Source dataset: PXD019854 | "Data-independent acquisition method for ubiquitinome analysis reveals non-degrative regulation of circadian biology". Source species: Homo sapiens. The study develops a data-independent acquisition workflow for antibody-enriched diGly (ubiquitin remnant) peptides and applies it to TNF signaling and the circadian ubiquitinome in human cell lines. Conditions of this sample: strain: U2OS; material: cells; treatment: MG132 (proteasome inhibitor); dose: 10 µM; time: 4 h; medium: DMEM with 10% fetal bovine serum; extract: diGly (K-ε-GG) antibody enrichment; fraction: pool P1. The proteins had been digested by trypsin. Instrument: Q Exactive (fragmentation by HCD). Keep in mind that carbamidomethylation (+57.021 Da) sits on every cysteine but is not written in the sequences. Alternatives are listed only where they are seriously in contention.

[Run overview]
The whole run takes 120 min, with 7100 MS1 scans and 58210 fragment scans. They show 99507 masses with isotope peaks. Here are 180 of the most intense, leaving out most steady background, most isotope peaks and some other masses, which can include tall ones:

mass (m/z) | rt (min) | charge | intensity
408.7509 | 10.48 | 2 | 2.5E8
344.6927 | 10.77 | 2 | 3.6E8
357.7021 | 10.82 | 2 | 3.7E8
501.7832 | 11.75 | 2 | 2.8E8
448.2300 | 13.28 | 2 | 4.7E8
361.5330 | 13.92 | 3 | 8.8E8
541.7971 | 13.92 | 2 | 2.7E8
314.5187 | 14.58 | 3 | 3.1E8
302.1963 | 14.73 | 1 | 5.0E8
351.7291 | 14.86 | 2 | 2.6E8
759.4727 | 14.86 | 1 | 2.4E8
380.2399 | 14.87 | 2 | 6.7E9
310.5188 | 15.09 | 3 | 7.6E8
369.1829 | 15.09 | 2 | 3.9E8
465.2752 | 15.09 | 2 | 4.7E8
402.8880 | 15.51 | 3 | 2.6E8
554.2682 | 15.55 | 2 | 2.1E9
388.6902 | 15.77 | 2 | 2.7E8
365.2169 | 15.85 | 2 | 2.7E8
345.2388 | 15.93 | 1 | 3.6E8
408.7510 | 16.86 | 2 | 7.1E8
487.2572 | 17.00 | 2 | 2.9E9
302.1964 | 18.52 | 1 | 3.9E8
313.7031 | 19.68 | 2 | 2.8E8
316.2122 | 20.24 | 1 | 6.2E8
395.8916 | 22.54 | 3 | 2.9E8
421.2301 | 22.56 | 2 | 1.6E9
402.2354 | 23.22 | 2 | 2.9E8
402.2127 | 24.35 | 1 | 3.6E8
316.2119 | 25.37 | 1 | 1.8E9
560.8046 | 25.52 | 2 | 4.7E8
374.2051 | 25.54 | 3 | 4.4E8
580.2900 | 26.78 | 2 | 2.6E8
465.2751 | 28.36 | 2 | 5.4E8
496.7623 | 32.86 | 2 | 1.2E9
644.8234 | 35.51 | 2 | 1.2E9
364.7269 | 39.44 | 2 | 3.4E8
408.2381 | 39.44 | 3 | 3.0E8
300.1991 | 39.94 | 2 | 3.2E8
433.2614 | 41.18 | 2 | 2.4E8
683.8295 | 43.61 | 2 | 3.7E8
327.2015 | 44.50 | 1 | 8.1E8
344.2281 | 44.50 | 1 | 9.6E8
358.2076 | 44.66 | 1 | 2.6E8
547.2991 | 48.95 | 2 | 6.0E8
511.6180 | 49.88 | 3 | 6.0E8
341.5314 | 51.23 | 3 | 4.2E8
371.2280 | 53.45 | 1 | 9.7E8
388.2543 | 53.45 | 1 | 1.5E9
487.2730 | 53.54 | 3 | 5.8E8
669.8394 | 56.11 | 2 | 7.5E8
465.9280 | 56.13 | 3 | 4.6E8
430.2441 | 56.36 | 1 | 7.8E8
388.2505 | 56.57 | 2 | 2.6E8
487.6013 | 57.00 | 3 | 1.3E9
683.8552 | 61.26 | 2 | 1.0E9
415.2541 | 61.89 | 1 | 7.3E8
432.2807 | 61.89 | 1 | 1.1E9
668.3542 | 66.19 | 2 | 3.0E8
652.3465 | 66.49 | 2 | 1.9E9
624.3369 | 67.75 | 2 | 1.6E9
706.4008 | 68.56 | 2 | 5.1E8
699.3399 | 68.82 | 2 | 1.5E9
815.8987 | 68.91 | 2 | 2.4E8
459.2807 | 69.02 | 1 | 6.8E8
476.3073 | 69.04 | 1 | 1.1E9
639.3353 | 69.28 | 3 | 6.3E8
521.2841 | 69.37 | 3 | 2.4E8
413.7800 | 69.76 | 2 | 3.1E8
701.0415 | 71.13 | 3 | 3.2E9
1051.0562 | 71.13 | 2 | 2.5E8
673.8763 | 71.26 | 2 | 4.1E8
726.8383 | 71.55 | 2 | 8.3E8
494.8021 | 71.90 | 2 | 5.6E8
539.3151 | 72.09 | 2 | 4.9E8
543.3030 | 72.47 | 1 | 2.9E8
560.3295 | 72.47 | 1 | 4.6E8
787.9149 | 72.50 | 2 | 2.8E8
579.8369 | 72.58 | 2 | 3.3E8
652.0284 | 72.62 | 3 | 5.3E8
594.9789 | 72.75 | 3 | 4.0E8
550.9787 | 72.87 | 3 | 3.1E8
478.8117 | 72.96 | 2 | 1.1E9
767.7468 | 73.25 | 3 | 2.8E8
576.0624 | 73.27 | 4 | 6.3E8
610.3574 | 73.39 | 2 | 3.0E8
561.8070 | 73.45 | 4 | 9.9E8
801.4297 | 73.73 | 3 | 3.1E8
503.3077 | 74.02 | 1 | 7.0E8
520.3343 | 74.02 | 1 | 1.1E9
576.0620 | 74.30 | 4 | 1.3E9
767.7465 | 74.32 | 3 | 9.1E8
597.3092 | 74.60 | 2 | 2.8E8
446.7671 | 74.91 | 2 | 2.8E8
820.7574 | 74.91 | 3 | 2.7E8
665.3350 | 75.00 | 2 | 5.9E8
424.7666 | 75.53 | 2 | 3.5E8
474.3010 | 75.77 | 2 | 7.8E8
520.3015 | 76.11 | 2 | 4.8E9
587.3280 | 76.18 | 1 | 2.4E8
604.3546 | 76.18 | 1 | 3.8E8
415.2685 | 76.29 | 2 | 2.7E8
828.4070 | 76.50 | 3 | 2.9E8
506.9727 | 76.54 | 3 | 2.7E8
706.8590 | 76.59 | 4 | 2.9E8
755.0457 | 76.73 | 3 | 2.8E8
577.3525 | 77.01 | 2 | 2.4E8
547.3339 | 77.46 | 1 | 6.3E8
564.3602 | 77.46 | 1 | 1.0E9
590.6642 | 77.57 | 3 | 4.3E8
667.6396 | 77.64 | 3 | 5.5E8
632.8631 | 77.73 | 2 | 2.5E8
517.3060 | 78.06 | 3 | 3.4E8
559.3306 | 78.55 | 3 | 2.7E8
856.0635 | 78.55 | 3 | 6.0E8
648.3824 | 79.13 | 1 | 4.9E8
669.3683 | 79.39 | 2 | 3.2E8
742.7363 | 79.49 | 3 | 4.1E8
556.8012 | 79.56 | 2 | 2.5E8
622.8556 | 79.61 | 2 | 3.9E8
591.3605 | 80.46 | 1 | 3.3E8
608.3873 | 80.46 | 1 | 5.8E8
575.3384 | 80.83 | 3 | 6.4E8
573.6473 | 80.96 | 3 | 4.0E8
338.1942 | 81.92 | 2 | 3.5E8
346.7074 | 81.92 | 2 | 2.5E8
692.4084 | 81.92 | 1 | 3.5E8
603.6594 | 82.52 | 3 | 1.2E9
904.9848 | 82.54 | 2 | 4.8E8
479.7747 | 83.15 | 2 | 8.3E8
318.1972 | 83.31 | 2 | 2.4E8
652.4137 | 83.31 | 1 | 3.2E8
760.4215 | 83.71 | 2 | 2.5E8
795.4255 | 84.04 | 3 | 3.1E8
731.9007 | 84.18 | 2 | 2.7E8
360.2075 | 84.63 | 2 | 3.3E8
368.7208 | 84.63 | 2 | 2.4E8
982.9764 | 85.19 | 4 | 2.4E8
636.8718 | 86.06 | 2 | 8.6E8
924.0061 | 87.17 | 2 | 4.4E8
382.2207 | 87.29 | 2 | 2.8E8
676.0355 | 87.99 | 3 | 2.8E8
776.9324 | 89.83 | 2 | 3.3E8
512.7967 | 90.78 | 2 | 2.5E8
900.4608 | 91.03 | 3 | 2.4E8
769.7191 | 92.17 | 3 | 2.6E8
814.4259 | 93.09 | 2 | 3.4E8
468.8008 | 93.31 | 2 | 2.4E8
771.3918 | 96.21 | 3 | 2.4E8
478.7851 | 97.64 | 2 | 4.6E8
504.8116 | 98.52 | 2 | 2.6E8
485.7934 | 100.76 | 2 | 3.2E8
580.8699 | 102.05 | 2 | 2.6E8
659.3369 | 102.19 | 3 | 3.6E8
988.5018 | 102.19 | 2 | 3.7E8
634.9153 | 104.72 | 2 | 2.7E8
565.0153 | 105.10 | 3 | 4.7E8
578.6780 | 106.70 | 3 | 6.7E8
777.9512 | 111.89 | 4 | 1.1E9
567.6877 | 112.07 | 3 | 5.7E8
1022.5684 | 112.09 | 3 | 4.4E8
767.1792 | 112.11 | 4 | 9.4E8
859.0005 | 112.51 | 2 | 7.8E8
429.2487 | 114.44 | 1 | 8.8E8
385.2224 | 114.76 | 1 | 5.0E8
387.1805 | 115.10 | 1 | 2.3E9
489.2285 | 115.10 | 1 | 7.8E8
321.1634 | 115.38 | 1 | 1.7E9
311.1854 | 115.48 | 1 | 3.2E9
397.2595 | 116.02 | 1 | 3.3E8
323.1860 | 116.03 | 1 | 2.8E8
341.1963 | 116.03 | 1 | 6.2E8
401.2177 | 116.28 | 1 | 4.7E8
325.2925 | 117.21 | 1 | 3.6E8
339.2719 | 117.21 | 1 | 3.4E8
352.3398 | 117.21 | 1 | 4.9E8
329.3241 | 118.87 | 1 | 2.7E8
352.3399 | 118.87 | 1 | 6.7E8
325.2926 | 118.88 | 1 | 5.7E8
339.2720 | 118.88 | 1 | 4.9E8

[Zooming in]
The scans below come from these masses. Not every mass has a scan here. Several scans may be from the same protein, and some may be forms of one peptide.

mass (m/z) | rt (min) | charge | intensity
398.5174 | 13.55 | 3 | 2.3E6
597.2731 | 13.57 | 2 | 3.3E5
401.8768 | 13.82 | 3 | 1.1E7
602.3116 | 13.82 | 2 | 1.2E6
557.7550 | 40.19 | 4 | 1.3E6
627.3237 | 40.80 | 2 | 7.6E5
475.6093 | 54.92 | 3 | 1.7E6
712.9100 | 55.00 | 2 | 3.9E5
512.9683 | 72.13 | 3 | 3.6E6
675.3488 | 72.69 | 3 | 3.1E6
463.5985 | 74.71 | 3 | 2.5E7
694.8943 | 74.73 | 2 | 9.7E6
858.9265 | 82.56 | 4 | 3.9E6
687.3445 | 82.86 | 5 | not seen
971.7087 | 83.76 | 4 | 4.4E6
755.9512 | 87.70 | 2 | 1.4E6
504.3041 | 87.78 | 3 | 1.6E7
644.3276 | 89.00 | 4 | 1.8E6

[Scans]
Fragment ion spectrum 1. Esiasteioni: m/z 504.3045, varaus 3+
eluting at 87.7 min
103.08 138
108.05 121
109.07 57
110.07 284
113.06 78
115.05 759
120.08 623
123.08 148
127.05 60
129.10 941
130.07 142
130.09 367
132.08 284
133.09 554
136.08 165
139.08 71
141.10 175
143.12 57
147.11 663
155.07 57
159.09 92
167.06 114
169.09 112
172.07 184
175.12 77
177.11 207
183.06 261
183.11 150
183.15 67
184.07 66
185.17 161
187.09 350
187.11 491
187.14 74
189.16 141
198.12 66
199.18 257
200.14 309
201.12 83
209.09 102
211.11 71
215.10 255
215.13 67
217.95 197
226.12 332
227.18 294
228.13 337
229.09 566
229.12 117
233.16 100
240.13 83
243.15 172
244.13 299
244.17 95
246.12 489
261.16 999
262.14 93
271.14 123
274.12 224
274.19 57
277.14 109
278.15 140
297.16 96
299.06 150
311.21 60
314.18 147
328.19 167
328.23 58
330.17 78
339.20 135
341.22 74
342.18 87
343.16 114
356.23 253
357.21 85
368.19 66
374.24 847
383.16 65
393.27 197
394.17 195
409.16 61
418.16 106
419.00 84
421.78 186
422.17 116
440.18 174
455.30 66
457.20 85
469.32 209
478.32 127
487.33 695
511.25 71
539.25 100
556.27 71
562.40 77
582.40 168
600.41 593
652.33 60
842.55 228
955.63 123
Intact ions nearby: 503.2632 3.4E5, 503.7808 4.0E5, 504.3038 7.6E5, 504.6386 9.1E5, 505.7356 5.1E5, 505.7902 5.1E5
Peptide: GGNLDVLK(+114.04)LLLNK
Estimated confidence: 99%
Lower-ranked matches: none
Protein: Ankyrin repeat domain-containing protein 1 (ANKRD1, Q15327)
Fragment assignments: b2 = 115.05, y1-18 = 129.10, y1-17 = 130.09, y1 = 147.11, b3 = 229.09, y2-18 = 243.15, y2-17 = 244.13, y4^2 = 244.17, y2 = 261.16, a4 = 314.18, int. LDV = 328.19, int. LLN = 341.22, b4 = 342.18, int. NLD = 343.16, y3-18 = 356.23, y3-17 = 357.21, y3 = 374.24, y6^2 = 421.78, b5-17 = 440.18, int. VLK(+114.04) = 455.30, b5 = 457.20, y4-18 = 469.32, y7^2 = 478.32, y4 = 487.33, b6-17 = 539.25, b6 = 556.27, int. LK(+114.04)LL = 582.40, y5 = 600.41, b7-17 = 652.33, y6 = 842.55, y7 = 955.63

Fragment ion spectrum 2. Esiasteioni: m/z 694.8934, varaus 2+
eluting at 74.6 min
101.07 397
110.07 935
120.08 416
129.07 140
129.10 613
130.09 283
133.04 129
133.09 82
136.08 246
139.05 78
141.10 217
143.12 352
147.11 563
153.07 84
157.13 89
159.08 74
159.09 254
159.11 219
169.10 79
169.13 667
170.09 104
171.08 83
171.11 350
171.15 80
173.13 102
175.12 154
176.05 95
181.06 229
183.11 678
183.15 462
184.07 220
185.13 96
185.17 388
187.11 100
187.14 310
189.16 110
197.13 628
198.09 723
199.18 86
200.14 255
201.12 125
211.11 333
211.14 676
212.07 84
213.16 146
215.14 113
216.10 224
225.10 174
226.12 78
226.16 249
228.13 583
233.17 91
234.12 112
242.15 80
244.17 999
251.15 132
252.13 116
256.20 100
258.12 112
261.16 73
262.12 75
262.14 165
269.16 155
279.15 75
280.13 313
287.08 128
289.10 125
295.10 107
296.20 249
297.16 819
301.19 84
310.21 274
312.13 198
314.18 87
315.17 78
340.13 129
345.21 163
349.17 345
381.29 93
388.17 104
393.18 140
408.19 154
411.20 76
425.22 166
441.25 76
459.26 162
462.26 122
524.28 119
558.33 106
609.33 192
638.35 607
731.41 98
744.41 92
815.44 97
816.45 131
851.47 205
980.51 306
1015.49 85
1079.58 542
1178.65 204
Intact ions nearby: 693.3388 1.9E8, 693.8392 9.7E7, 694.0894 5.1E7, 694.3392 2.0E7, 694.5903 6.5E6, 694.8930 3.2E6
Peptide: LPVVEK(+114.04)FLSDK
Estimated confidence: 99%
Lower-ranked matches: none
Protein: Ankyrin repeat domain-containing protein 1 (ANKRD1, Q15327)
Fragment assignments: immonium F = 120.08, y1-18 = 129.10, y1-17 = 130.09, y1 = 147.11, a2 = 183.15, b2 = 211.14, y2 = 262.14, int. PVV = 296.20, b3 = 310.21, y3 = 349.17, y4 = 462.26, y5 = 609.33, y10^2 = 638.35, y6 = 851.47, y7 = 980.51, y8 = 1079.58, y9 = 1178.65

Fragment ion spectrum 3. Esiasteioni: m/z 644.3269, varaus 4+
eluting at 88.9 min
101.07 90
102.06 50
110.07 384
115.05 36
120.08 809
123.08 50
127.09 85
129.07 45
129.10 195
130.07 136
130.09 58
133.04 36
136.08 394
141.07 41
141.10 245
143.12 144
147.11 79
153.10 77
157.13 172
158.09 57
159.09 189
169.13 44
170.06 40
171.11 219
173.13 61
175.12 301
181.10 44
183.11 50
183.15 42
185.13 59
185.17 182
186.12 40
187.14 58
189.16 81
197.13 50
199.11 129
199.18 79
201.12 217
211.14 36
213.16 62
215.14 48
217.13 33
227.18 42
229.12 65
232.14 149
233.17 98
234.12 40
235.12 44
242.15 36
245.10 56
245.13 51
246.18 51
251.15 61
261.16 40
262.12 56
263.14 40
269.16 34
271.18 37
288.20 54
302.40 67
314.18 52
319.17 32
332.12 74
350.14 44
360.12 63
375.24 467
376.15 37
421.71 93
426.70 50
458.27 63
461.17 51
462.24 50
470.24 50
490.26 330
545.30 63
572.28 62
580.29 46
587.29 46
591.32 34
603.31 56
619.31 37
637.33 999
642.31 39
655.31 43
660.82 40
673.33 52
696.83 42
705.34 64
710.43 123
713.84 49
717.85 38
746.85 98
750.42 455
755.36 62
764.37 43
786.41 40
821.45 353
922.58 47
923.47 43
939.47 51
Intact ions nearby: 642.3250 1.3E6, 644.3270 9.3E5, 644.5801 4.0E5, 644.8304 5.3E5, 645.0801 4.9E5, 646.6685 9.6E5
Peptide: TPM(+15.99)DLVLHWQN(+0.98)GTK(+114.04)AIFDSLR selected as M+1
Estimated confidence: 85%
Lower-ranked matches: none of these (15%)
Protein: Ankyrin repeat domain-containing protein 1 (ANKRD1, Q15327)
Fragment assignments: immonium Q = 101.07, immonium H = 110.07, immonium F = 120.08, int. AI-28 = 157.13, y1-17 = 158.09, immonium W = 159.09, a2 = 171.11, int. SL-28 = 173.13, y1 = 175.12, b2-18 = 181.10, int. SL-18 = 183.11, int. AI = 185.13, int. LV-28 = 185.17, b2 = 199.11, int. SL = 201.12, int. LV = 213.16, int. DL = 229.12, int. IF-28 = 233.17, int. PM(+15.99) = 245.10, int. LH = 251.15, int. IF = 261.16, y2-17 = 271.18, y2 = 288.20, int. K(+114.04)A = 314.18, y5^2 = 319.17, int. FDS-18 = 332.12, int. FDS = 350.14, int. PM(+15.99)D = 360.12, y3 = 375.24, int. M(+15.99)DL = 376.15, b4 = 461.17, b8^2 = 462.24, y4 = 490.26, int. PM(+15.99)DLV = 572.28, b10^2 = 619.31, y5 = 637.33, b6-18 = 655.31, b6 = 673.33, b12-17^2 = 696.83, b13-18^2 = 746.85, y6 = 750.42, b7 = 786.41, y7 = 821.45, b8 = 923.47

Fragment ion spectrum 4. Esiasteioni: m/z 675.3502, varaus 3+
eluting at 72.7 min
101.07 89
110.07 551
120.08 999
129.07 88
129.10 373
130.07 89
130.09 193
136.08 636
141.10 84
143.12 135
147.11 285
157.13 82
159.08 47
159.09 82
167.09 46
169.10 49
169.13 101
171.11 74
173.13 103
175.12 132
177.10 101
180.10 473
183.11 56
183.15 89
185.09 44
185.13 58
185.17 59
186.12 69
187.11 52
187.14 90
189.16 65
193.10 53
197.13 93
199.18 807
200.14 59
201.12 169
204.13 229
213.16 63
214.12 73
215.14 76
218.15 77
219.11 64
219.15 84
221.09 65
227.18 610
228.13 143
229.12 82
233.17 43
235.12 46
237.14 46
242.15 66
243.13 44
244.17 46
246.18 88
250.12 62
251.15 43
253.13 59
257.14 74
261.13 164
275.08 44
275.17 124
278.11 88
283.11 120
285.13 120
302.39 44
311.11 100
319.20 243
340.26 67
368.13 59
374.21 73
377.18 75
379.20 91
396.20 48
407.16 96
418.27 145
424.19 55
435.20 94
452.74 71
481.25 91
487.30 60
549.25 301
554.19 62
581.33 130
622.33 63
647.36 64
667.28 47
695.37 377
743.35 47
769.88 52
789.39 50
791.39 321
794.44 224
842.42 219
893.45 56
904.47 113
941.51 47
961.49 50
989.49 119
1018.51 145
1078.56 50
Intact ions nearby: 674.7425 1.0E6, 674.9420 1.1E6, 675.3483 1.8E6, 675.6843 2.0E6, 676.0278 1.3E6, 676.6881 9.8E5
Peptide: LLIM(+15.99)YGADLNIK(+114.04)NCAGK
Estimated confidence: 99%
Lower-ranked matches: none
Protein: Ankyrin repeat domain-containing protein 1 (ANKRD1, Q15327)
Fragment assignments: y1-18 = 129.10, y1-17 = 130.09, immonium Y = 136.08, y1 = 147.11, y2-18 = 186.12, y2-17 = 187.11, a2 = 199.18, y2 = 204.13, b2 = 227.18, y3 = 275.17, b3 = 340.26, int. M(+15.99)YG = 368.13, int. LIM(+15.99) = 374.21, y6^2 = 396.20, int. YGAD = 407.16, int. IM(+15.99)Y = 424.19, y4 = 435.20, y7^2 = 452.74, b4 = 487.30, y5 = 549.25, y6 = 791.39, b8 = 893.45, y7 = 904.47, y8 = 1018.51

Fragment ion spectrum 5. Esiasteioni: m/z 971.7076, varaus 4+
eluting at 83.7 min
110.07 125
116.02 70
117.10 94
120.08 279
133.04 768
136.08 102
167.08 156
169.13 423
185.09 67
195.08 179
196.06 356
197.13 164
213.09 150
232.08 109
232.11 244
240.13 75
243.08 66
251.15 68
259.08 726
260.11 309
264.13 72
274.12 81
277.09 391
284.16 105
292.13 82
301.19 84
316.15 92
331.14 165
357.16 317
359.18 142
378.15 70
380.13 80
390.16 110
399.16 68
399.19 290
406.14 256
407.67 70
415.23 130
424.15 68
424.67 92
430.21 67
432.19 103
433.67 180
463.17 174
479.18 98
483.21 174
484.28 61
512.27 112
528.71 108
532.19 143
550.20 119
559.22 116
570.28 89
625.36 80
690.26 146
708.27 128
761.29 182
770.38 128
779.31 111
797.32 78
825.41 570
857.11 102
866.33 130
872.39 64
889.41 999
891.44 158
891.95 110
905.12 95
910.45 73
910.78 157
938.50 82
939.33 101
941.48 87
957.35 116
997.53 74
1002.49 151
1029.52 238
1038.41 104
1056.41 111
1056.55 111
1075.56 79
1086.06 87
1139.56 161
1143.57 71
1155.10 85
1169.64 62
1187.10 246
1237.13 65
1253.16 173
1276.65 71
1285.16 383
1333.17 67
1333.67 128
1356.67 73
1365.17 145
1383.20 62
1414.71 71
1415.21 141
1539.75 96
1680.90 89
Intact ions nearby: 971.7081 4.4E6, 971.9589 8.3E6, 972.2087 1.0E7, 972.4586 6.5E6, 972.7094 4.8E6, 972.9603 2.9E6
Peptide: EM(+15.99)FGSGTACVVCPVSDILYK(+114.04)GETIHIPTM(+15.99)ENGPK
Estimated confidence: 99%
Lower-ranked matches: none
Protein: Branched-chain-amino-acid aminotransferase, cytosolic (BCAT1, P54687)
Fragment assignments: immonium H = 110.07, immonium F = 120.08, immonium C(cam) = 133.04, immonium Y = 136.08, int. PV-28 = 169.13, int. PV = 197.13, b2-64 = 213.09, int. AC = 232.08, int. CV-28 = 232.11, int. IH = 251.15, b2-18 = 259.08, int. CV = 260.11, int. FGS-18 = 274.12, b2 = 277.09, y3-17 = 284.16, int. FGS = 292.13, y3 = 301.19, int. SDI = 316.15, int. ACV = 331.14, int. VCP = 357.16, int. CVV = 359.18, int. PVSD = 399.19, b3-18 = 406.14, y4 = 415.23, b3 = 424.15, int. ACVV = 430.21, int. TACV = 432.19, b4-18 = 463.17, int. PVSDI = 512.27, b5-18 = 550.20, y10^2 = 570.28, int. PVSDIL = 625.36, b7-18 = 708.27, y14^2 = 770.38, b8-18 = 779.31, b8 = 797.32, y8-64 = 825.41, y22^3 = 857.11, y8-17 = 872.39, y8 = 889.41, y23^3 = 910.45, y23^3 M+1 = 910.78, y9-64 = 938.50, b9-18 = 939.33, b9 = 957.35, y17-64^2 = 997.53, y9 = 1002.49, y17^2 = 1029.52, b10-18 = 1038.41, b10 = 1056.41, y10-64 = 1075.56, y18^2 = 1086.06, y10 = 1139.56, y19^2 = 1143.57, y20-64^2 = 1155.10, y20^2 = 1187.10, y22-64^2 = 1253.16, y22-17^2 = 1276.65, y22^2 = 1285.16, y23-64^2 = 1333.17, y23-64^2 M+1 = 1333.67, y23^2 = 1365.17, y24^2 = 1414.71, y24^2 M+1 = 1415.21, y14 = 1539.75

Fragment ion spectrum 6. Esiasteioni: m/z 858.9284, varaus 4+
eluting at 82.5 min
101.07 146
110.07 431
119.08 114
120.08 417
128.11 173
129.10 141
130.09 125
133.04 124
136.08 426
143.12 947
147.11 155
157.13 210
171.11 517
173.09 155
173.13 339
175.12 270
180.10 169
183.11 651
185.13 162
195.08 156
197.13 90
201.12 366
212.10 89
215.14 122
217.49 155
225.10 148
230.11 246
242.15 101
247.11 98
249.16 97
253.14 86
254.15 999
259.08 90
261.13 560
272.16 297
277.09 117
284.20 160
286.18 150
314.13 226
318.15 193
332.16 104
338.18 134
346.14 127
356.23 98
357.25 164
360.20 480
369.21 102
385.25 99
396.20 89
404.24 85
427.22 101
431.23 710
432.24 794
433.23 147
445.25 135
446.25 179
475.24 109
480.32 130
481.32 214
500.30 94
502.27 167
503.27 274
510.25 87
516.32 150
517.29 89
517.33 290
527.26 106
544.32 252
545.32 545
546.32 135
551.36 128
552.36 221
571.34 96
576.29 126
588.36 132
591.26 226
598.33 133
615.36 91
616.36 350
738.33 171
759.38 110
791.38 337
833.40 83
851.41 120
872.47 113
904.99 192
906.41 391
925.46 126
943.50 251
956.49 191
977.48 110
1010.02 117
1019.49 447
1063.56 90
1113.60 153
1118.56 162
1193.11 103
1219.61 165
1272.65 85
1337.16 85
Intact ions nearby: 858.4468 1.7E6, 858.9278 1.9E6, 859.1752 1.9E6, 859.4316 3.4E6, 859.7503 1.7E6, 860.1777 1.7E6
Peptide: VTALTQM(+15.99)ESACVTIHEALK(+114.04)TVIDSQTHYR
Estimated confidence: 99%
Lower-ranked matches: none
Protein: Transmembrane emp24 domain-containing protein 3 (TMED3, Q9Y3Q3)
Fragment assignments: immonium Q = 101.07, immonium H = 110.07, immonium C(cam) = 133.04, immonium Y = 136.08, a2 = 173.13, y1 = 175.12, b2-18 = 183.11, b2 = 201.12, b3-18 = 254.15, b3 = 272.16, int. TAL = 286.18, y2 = 338.18, a4 = 357.25, b4 = 385.25, y6^2 = 396.20, y3 = 475.24, y8^2 = 510.25, y4 = 576.29, y6 = 791.38, y7 = 906.41, y15^2 = 956.49, y8 = 1019.49, y17^2 = 1063.56, y9 = 1118.56, y19^2 = 1193.11, y10 = 1219.61

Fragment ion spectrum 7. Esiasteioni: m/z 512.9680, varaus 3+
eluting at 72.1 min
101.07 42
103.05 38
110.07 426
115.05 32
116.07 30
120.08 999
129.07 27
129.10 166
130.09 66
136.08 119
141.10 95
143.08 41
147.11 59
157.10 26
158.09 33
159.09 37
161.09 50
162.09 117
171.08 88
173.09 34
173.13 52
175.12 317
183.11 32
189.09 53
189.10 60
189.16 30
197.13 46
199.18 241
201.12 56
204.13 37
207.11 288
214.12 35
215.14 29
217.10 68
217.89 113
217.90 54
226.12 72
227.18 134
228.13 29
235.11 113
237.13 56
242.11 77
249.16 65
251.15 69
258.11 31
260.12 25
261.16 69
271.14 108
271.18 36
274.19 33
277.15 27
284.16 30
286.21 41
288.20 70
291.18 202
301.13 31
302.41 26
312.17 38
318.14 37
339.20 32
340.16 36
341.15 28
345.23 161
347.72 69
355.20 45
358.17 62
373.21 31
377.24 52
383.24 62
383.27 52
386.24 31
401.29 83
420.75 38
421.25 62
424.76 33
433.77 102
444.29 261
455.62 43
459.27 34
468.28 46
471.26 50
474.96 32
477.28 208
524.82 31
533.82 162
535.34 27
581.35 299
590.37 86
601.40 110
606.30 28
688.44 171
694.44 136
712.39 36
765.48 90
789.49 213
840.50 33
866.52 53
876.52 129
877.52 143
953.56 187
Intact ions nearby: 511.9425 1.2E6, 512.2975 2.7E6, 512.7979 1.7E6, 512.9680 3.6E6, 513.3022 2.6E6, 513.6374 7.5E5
Peptide: DK(+114.04)LLSTALHVAVR
Estimated confidence: 99%
Lower-ranked matches: none
Protein: Ankyrin repeat domain-containing protein 1 (ANKRD1, Q15327)
Fragment assignments: immonium H = 110.07, y1-17 = 158.09, b2-17^2 = 171.08, y1 = 175.12, int. STA-18 = 242.11, int. STA = 260.12, y2 = 274.19, b4-17^2 = 284.16, y5^2 = 291.18, b2-18 = 340.16, b2-17 = 341.15, y3 = 345.23, y6^2 = 347.72, b2 = 358.17, int. LSTA = 373.21, y7^2 = 383.24, int. ALHV = 421.25, y8-18^2 = 424.76, y8^2 = 433.77, y4 = 444.29, y9-18^2 = 468.28, b3 = 471.26, y9^2 = 477.28, y10-18^2 = 524.82, y10^2 = 533.82, y5 = 581.35, y11^2 = 590.37, y6 = 694.44, y7 = 765.48, y8 = 866.52, y9 = 953.56

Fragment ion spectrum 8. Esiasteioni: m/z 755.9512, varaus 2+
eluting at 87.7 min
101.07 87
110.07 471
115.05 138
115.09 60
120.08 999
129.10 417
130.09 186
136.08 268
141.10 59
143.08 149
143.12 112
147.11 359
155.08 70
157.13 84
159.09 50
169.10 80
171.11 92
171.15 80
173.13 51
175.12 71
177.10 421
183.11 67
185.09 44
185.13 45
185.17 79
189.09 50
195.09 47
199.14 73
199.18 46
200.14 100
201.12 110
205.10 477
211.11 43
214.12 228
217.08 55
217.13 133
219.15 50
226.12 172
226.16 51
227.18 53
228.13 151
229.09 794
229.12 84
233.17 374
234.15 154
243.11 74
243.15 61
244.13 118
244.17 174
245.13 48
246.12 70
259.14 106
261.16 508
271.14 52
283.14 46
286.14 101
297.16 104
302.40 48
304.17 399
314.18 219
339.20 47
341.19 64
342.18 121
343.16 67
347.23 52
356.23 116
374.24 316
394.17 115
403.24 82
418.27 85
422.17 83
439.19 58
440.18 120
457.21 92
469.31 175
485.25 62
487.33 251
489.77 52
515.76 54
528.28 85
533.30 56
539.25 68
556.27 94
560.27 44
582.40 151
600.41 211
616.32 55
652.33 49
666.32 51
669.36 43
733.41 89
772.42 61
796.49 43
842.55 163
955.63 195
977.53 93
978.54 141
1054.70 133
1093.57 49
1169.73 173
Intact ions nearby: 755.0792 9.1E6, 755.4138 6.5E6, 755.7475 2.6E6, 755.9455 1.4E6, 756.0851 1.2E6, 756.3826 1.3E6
The same neutral mass as scan 1, at another charge and at about the same time. Shared peaks include that scan's b6, y1, y2, y3, y4, y5, y6 and y7.
Peptide: GGNLDVLK(+114.04)LLLNK
Estimated confidence: 99%
Lower-ranked matches: none
Protein: Ankyrin repeat domain-containing protein 1 (ANKRD1, Q15327)
Fragment assignments: b2 = 115.05, y1-18 = 129.10, y1-17 = 130.09, y1 = 147.11, b3 = 229.09, y2-18 = 243.15, y2-17 = 244.13, y2 = 261.16, a4 = 314.18, b4 = 342.18, int. NLD = 343.16, y3-18 = 356.23, y3 = 374.24, b5-18 = 439.19, b5-17 = 440.18, b5 = 457.21, y4-18 = 469.31, y4 = 487.33, a6 = 528.28, b6-17 = 539.25, b6 = 556.27, int. LK(+114.04)LL = 582.40, y5 = 600.41, b7-17 = 652.33, b7 = 669.36, y6 = 842.55, y7 = 955.63, y8 = 1054.70, y9 = 1169.73

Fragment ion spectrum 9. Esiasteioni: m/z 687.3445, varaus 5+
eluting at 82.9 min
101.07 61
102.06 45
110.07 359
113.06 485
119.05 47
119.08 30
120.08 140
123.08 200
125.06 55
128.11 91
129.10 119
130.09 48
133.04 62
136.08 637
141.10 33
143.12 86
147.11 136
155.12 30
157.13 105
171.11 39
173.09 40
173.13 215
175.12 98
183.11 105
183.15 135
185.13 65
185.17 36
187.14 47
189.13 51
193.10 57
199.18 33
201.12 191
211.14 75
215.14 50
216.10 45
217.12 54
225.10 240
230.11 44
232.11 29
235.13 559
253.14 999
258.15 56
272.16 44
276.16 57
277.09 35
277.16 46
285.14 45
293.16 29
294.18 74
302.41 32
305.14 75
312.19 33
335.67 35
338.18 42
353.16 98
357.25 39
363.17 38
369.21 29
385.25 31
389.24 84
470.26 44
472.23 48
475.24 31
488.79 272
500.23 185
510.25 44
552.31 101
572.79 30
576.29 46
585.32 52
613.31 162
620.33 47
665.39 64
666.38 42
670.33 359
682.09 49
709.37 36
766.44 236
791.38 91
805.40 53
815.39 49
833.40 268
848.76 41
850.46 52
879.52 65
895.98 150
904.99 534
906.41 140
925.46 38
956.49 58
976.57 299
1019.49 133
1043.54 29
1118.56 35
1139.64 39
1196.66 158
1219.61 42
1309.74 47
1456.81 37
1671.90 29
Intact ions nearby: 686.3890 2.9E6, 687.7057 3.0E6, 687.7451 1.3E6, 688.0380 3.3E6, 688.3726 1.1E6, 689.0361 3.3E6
Same neutral mass as scan 6, in a different charge state and at about the same time. The peaks in common include that scan's y4, y6, y7, y8, y8^2, y9, y10 and y15^2.
Peptide: VTALTQM(+15.99)ESACVTIHEALK(+114.04)TVIDSQTHYR
Estimated confidence: 99%
Lower-ranked matches: none
Protein: Transmembrane emp24 domain-containing protein 3 (TMED3, Q9Y3Q3)
Fragment assignments: immonium Q = 101.07, immonium E = 102.06, immonium H = 110.07, immonium C(cam) = 133.04, immonium Y = 136.08, a2 = 173.13, y1 = 175.12, b2-18 = 183.11, b2 = 201.12, b3 = 272.16, y2 = 338.18, a4 = 357.25, b4 = 385.25, y3 = 475.24, y8^2 = 510.25, y4 = 576.29, y17^3 = 709.37, y6 = 791.38, y7 = 906.41, y15^2 = 956.49, y8 = 1019.49, y9 = 1118.56, y10 = 1219.61

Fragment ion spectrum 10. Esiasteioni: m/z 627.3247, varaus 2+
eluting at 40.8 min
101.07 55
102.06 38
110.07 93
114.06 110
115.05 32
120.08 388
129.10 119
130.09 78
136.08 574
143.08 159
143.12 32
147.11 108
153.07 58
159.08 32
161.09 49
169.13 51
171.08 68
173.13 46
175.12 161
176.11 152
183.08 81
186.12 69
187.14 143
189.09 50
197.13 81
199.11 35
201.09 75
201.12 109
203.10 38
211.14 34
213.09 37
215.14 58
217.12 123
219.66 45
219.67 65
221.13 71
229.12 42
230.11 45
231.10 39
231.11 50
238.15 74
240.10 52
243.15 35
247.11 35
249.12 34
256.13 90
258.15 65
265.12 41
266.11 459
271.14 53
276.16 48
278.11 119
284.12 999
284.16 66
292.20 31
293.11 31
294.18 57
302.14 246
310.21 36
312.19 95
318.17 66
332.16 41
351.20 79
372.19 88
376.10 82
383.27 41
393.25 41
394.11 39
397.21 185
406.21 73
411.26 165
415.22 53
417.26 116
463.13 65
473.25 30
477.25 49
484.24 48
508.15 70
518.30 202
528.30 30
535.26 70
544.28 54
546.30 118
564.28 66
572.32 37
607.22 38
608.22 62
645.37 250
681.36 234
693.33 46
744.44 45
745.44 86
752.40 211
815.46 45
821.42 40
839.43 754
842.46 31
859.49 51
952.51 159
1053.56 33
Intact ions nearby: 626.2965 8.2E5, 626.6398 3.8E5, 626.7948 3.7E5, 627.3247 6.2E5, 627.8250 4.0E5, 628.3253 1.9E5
Peptide: (+42.01)-ASTISAYK(+114.04)EK
Estimated confidence: 99%
Lower-ranked matches: none
Protein: Stathmin-3 (STMN3, Q9NZ72)
Fragment assignments: immonium E = 102.06, b1 = 114.06, y1-18 = 129.10, y1-17 = 130.09, immonium Y = 136.08, y1 = 147.11, int. SA = 159.08, int. ST-28 = 161.09, int. ST-18 = 171.08, int. IS-28 = 173.13, b2-18 = 183.08, int. TI-28 = 187.14, int. ST = 189.09, int. TI-18 = 197.13, b2 = 201.09, int. IS = 201.12, int. TI = 215.14, y2-18 = 258.15, y2 = 276.16, b3-18 = 284.12, b3 = 302.14, int. K(+114.04)E = 372.19, b4-18 = 397.21, int. YK(+114.04) = 406.21, b4 = 415.22, int. AYK(+114.04) = 477.25, b5-18 = 484.24, y3 = 518.30, int. YK(+114.04)E = 535.26, int. SAYK(+114.04) = 564.28, y4 = 681.36, y5 = 752.40, y6-18 = 821.42, y6 = 839.43, y7 = 952.51, y8 = 1053.56

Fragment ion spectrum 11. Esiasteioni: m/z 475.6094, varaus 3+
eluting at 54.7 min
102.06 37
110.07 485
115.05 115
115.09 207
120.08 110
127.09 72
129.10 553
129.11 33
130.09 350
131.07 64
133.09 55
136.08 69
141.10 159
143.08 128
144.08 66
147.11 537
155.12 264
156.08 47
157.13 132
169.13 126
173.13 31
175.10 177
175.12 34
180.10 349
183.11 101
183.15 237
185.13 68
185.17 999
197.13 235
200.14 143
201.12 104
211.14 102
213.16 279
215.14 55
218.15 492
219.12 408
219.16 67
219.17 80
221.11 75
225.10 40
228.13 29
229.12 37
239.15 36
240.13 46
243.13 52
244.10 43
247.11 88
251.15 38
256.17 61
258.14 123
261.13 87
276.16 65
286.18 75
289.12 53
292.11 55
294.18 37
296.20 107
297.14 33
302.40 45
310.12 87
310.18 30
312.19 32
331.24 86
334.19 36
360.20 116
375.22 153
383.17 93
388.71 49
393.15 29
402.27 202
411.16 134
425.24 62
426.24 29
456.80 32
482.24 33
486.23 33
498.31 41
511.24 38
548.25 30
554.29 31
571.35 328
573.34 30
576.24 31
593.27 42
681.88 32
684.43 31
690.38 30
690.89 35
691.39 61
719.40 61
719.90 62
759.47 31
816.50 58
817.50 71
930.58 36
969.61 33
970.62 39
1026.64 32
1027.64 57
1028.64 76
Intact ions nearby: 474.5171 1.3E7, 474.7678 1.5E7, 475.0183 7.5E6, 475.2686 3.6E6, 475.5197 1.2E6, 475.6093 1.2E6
Peptide: AALENK(+114.04)LPVVEK
Estimated confidence: 99%
Lower-ranked matches: none
Protein: Ankyrin repeat domain-containing protein 1 (ANKRD1, Q15327)
Fragment assignments: immonium E = 102.06, a2 = 115.09, y1-18 = 129.10, y1-17 = 130.09, b2 = 143.08, y1 = 147.11, b3 = 256.17, y2-18 = 258.14, y2 = 276.16, y5^2 = 286.18, y3 = 375.22, y5 = 571.35, y6 = 684.43

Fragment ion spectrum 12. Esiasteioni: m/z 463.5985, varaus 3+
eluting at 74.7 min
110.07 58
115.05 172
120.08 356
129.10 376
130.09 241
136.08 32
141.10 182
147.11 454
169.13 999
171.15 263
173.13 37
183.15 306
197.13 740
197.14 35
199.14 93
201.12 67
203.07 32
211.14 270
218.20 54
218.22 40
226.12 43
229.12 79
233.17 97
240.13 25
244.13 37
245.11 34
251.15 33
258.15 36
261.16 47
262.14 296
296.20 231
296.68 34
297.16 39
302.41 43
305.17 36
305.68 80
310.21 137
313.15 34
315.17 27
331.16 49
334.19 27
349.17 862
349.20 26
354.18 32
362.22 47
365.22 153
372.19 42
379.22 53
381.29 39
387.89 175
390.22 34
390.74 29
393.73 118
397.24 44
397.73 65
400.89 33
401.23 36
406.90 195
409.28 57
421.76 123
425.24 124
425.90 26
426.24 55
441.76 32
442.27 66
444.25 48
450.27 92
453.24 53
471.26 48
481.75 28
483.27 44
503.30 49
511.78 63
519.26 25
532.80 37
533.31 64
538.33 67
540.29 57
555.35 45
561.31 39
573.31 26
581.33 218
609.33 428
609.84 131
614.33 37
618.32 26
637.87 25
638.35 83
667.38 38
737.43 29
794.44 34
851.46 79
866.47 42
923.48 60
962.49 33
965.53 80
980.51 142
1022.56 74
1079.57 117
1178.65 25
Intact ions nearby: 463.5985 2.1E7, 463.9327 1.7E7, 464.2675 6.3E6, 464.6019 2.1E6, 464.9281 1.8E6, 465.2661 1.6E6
The same neutral mass as scan 2, in a different charge state and at about the same time. Shared peaks include scan 2's y2, y3, y5, y6, y7, y8, y9 and y10^2.
Peptide: LPVVEK(+114.04)FLSDK
Estimated confidence: 99%
Lower-ranked matches: none
Protein: Ankyrin repeat domain-containing protein 1 (ANKRD1, Q15327)
Fragment assignments: immonium F = 120.08, y1-18 = 129.10, y1-17 = 130.09, y1 = 147.11, a2 = 183.15, b2 = 211.14, y2-18 = 244.13, y2-17 = 245.11, y2 = 262.14, int. PVV = 296.20, y5^2 = 305.17, b3 = 310.21, y3-18 = 331.16, y3 = 349.17, a4 = 381.29, b6^2 = 390.74, b4 = 409.28, int. PVVE = 425.24, y10^3 = 425.90, y6^2 = 426.24, y4-18 = 444.25, int. VEK(+114.04)-18 = 453.24, int. VEK(+114.04) = 471.26, y7-18^2 = 481.75, int. K(+114.04)FL = 503.30, int. EK(+114.04)F = 519.26, b5 = 538.33, y8^2 = 540.29, y5 = 609.33, int. VEK(+114.04)F = 618.32, y10^2 = 638.35, int. PVVEK(+114.04) = 667.38, y6 = 851.46, y7-18 = 962.49, y7 = 980.51, y8 = 1079.57, y9 = 1178.65

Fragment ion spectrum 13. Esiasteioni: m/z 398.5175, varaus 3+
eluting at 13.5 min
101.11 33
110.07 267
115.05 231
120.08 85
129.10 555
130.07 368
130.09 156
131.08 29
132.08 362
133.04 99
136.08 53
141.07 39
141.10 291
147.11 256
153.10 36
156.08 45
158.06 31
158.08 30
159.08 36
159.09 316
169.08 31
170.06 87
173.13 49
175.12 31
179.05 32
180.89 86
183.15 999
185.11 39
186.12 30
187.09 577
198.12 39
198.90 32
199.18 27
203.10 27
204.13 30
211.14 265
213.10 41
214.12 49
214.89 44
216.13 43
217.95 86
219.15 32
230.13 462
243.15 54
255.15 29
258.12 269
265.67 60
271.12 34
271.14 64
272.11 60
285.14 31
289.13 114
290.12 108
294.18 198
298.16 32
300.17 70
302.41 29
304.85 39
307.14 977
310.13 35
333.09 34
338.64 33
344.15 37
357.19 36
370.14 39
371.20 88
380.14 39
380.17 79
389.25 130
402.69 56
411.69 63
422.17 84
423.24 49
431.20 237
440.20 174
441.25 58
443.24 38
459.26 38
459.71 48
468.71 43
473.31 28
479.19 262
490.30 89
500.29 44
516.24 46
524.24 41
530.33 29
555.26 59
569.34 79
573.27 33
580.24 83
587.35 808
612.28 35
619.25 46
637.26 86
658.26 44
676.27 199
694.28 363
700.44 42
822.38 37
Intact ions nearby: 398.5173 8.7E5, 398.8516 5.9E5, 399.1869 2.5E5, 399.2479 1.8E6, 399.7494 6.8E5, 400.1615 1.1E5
Peptide: AWK(+114.04)GGTGDCK
Estimated confidence: 99%
Lower-ranked matches: none
Protein: Branched-chain-amino-acid aminotransferase, cytosolic (BCAT1, P54687)
Fragment assignments: immonium K = 101.11, y1-18 = 129.10, y1-17 = 130.09, immonium C(cam) = 133.04, y1 = 147.11, immonium W = 159.09, a2 = 230.13, b2 = 258.12, y2-18 = 289.13, y2-17 = 290.12, y2 = 307.14, y6-18^2 = 310.13, int. GDC = 333.09, y7-18^2 = 338.64, int. K(+114.04)GG = 357.19, y3 = 422.17, y8-18^2 = 459.71, y8^2 = 468.71, y4 = 479.19, y5 = 580.24, y6-18 = 619.25, y6 = 637.26, y7-18 = 676.27, y7 = 694.28

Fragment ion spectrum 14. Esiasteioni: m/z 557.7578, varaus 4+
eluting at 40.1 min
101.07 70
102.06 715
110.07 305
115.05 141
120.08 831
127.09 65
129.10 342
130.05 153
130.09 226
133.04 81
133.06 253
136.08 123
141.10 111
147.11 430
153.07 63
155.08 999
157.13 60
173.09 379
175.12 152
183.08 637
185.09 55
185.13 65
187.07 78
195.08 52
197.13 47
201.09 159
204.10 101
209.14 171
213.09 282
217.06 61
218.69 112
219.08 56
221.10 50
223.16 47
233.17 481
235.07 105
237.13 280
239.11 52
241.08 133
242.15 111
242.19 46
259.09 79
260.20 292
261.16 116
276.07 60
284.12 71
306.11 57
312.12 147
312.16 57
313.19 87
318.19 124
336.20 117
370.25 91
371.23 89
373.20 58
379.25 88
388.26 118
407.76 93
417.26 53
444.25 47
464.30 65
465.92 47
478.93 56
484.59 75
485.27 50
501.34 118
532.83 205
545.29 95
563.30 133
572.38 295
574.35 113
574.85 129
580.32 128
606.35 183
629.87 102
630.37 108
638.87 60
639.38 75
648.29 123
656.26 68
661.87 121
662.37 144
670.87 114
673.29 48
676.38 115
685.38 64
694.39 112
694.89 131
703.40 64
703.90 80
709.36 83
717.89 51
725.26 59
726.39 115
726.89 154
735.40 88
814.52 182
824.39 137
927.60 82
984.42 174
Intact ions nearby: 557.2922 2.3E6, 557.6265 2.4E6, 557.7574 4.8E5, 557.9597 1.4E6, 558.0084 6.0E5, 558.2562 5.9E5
Peptide: FLSDK(+114.04)NNPDVCDEYK(+114.04)R
Estimated confidence: 70%
Lower-ranked matches: none of these (30%)
Protein: Ankyrin repeat domain-containing protein 1 (ANKRD1, Q15327), if the peptide is right
Fragment assignments: immonium E = 102.06, immonium F = 120.08, immonium C(cam) = 133.04, immonium Y = 136.08, y1 = 175.12, a2 = 233.17, b2 = 261.16, y2 = 417.26, y3-17 = 563.30, y3 = 580.32, y9^2 = 648.29, y4 = 709.36, y5 = 824.39, y6 = 984.42

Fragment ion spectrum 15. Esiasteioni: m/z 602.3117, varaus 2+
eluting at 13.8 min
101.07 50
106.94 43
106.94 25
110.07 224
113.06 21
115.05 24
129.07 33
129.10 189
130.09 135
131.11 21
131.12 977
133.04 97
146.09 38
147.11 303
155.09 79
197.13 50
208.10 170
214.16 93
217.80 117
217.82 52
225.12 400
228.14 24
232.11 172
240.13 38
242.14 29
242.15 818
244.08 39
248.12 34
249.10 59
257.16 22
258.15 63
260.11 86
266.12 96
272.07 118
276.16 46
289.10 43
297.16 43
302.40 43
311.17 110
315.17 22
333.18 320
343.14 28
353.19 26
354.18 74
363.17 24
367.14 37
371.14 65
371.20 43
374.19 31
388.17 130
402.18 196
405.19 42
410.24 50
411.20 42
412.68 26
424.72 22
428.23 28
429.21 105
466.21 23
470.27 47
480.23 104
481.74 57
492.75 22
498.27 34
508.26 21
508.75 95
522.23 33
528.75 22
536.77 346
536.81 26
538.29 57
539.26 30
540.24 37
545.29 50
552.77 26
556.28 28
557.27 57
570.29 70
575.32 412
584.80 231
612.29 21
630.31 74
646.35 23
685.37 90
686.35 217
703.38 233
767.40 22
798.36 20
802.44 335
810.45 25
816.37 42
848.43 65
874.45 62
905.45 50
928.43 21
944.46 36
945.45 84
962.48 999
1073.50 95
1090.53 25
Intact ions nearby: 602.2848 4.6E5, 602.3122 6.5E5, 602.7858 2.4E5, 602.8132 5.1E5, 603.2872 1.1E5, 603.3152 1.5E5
Peptide: LQCVQK(+114.04)GEK
Estimated confidence: 99%
Lower-ranked matches: none
Protein: Retinol-binding protein 1 (RBP1, P09455)
Fragment assignments: immonium Q = 101.07, y1-18 = 129.10, y1-17 = 130.09, immonium C(cam) = 133.04, y1 = 147.11, a2 = 214.16, b2-17 = 225.12, int. VQ = 228.14, int. CV-28 = 232.11, b2 = 242.15, y2-18 = 258.15, int. CV = 260.11, y2 = 276.16, int. QC = 289.10, y3-18 = 315.17, y3 = 333.18, int. QK(+114.04) = 371.20, a3 = 374.19, int. QCV = 388.17, b3 = 402.18, int. K(+114.04)GE-18 = 411.20, int. QK(+114.04)G = 428.23, int. K(+114.04)GE = 429.21, int. VQK(+114.04) = 470.27, y7^2 = 481.74, y8-18^2 = 536.77, int. QK(+114.04)GE = 557.27, y4 = 575.32, int. CVQK(+114.04) = 630.31, y5-18 = 685.37, y5-17 = 686.35, y5 = 703.38, y6 = 802.44, y7-18 = 944.46, y7-17 = 945.45, y7 = 962.48, y8-17 = 1073.50, y8 = 1090.53

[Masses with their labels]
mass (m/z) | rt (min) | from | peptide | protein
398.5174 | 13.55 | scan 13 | AWK(+114.04)GGTGDCK | BCAT1
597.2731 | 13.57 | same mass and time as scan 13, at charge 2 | AWK(+114.04)GGTGDCK | BCAT1
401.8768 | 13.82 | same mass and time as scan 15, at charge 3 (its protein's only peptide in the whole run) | LQCVQK(+114.04)GEK | RBP1 (rests on one peptide)
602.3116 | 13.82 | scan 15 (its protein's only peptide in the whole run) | LQCVQK(+114.04)GEK | RBP1 (rests on one peptide)
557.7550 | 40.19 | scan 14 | FLSDK(+114.04)NNPDVCDEYK(+114.04)R (uncertain) | ANKRD1, if the peptide is right
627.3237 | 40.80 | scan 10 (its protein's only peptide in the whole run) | (+42.01)-ASTISAYK(+114.04)EK | STMN3 (rests on one peptide)
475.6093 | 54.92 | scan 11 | AALENK(+114.04)LPVVEK | ANKRD1
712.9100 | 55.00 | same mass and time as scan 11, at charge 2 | AALENK(+114.04)LPVVEK | ANKRD1
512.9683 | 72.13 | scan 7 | DK(+114.04)LLSTALHVAVR | ANKRD1
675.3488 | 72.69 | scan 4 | LLIM(+15.99)YGADLNIK(+114.04)NCAGK | ANKRD1
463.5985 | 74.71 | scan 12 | LPVVEK(+114.04)FLSDK | ANKRD1
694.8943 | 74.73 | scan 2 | LPVVEK(+114.04)FLSDK | ANKRD1
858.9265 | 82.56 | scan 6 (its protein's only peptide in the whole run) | VTALTQM(+15.99)ESACVTIHEALK(+114.04)TVIDSQTHYR | TMED3 (rests on one peptide)
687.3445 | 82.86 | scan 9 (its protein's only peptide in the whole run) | VTALTQM(+15.99)ESACVTIHEALK(+114.04)TVIDSQTHYR | TMED3 (rests on one peptide)
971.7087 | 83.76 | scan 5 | EM(+15.99)FGSGTACVVCPVSDILYK(+114.04)GETIHIPTM(+15.99)ENGPK | BCAT1
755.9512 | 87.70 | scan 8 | GGNLDVLK(+114.04)LLLNK | ANKRD1
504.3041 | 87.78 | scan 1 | GGNLDVLK(+114.04)LLLNK | ANKRD1
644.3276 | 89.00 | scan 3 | TPM(+15.99)DLVLHWQN(+0.98)GTK(+114.04)AIFDSLR selected as M+1 | ANKRD1

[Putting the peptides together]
- Scans 1, 2, 3, 4, 7, 8, 11 and 12: 6 peptides of Ankyrin repeat domain-containing protein 1 (ANKRD1, Q15327). These scans cover residues 127-143, 196-208, 216-228 and 270-307 of its 319 residues. Scan 14 may belong here too.
- Scans 5 and 13: 2 peptides of Branched-chain-amino-acid aminotransferase, cytosolic (BCAT1, P54687). These scans cover residues 213-222 and 327-360 of its 386 residues.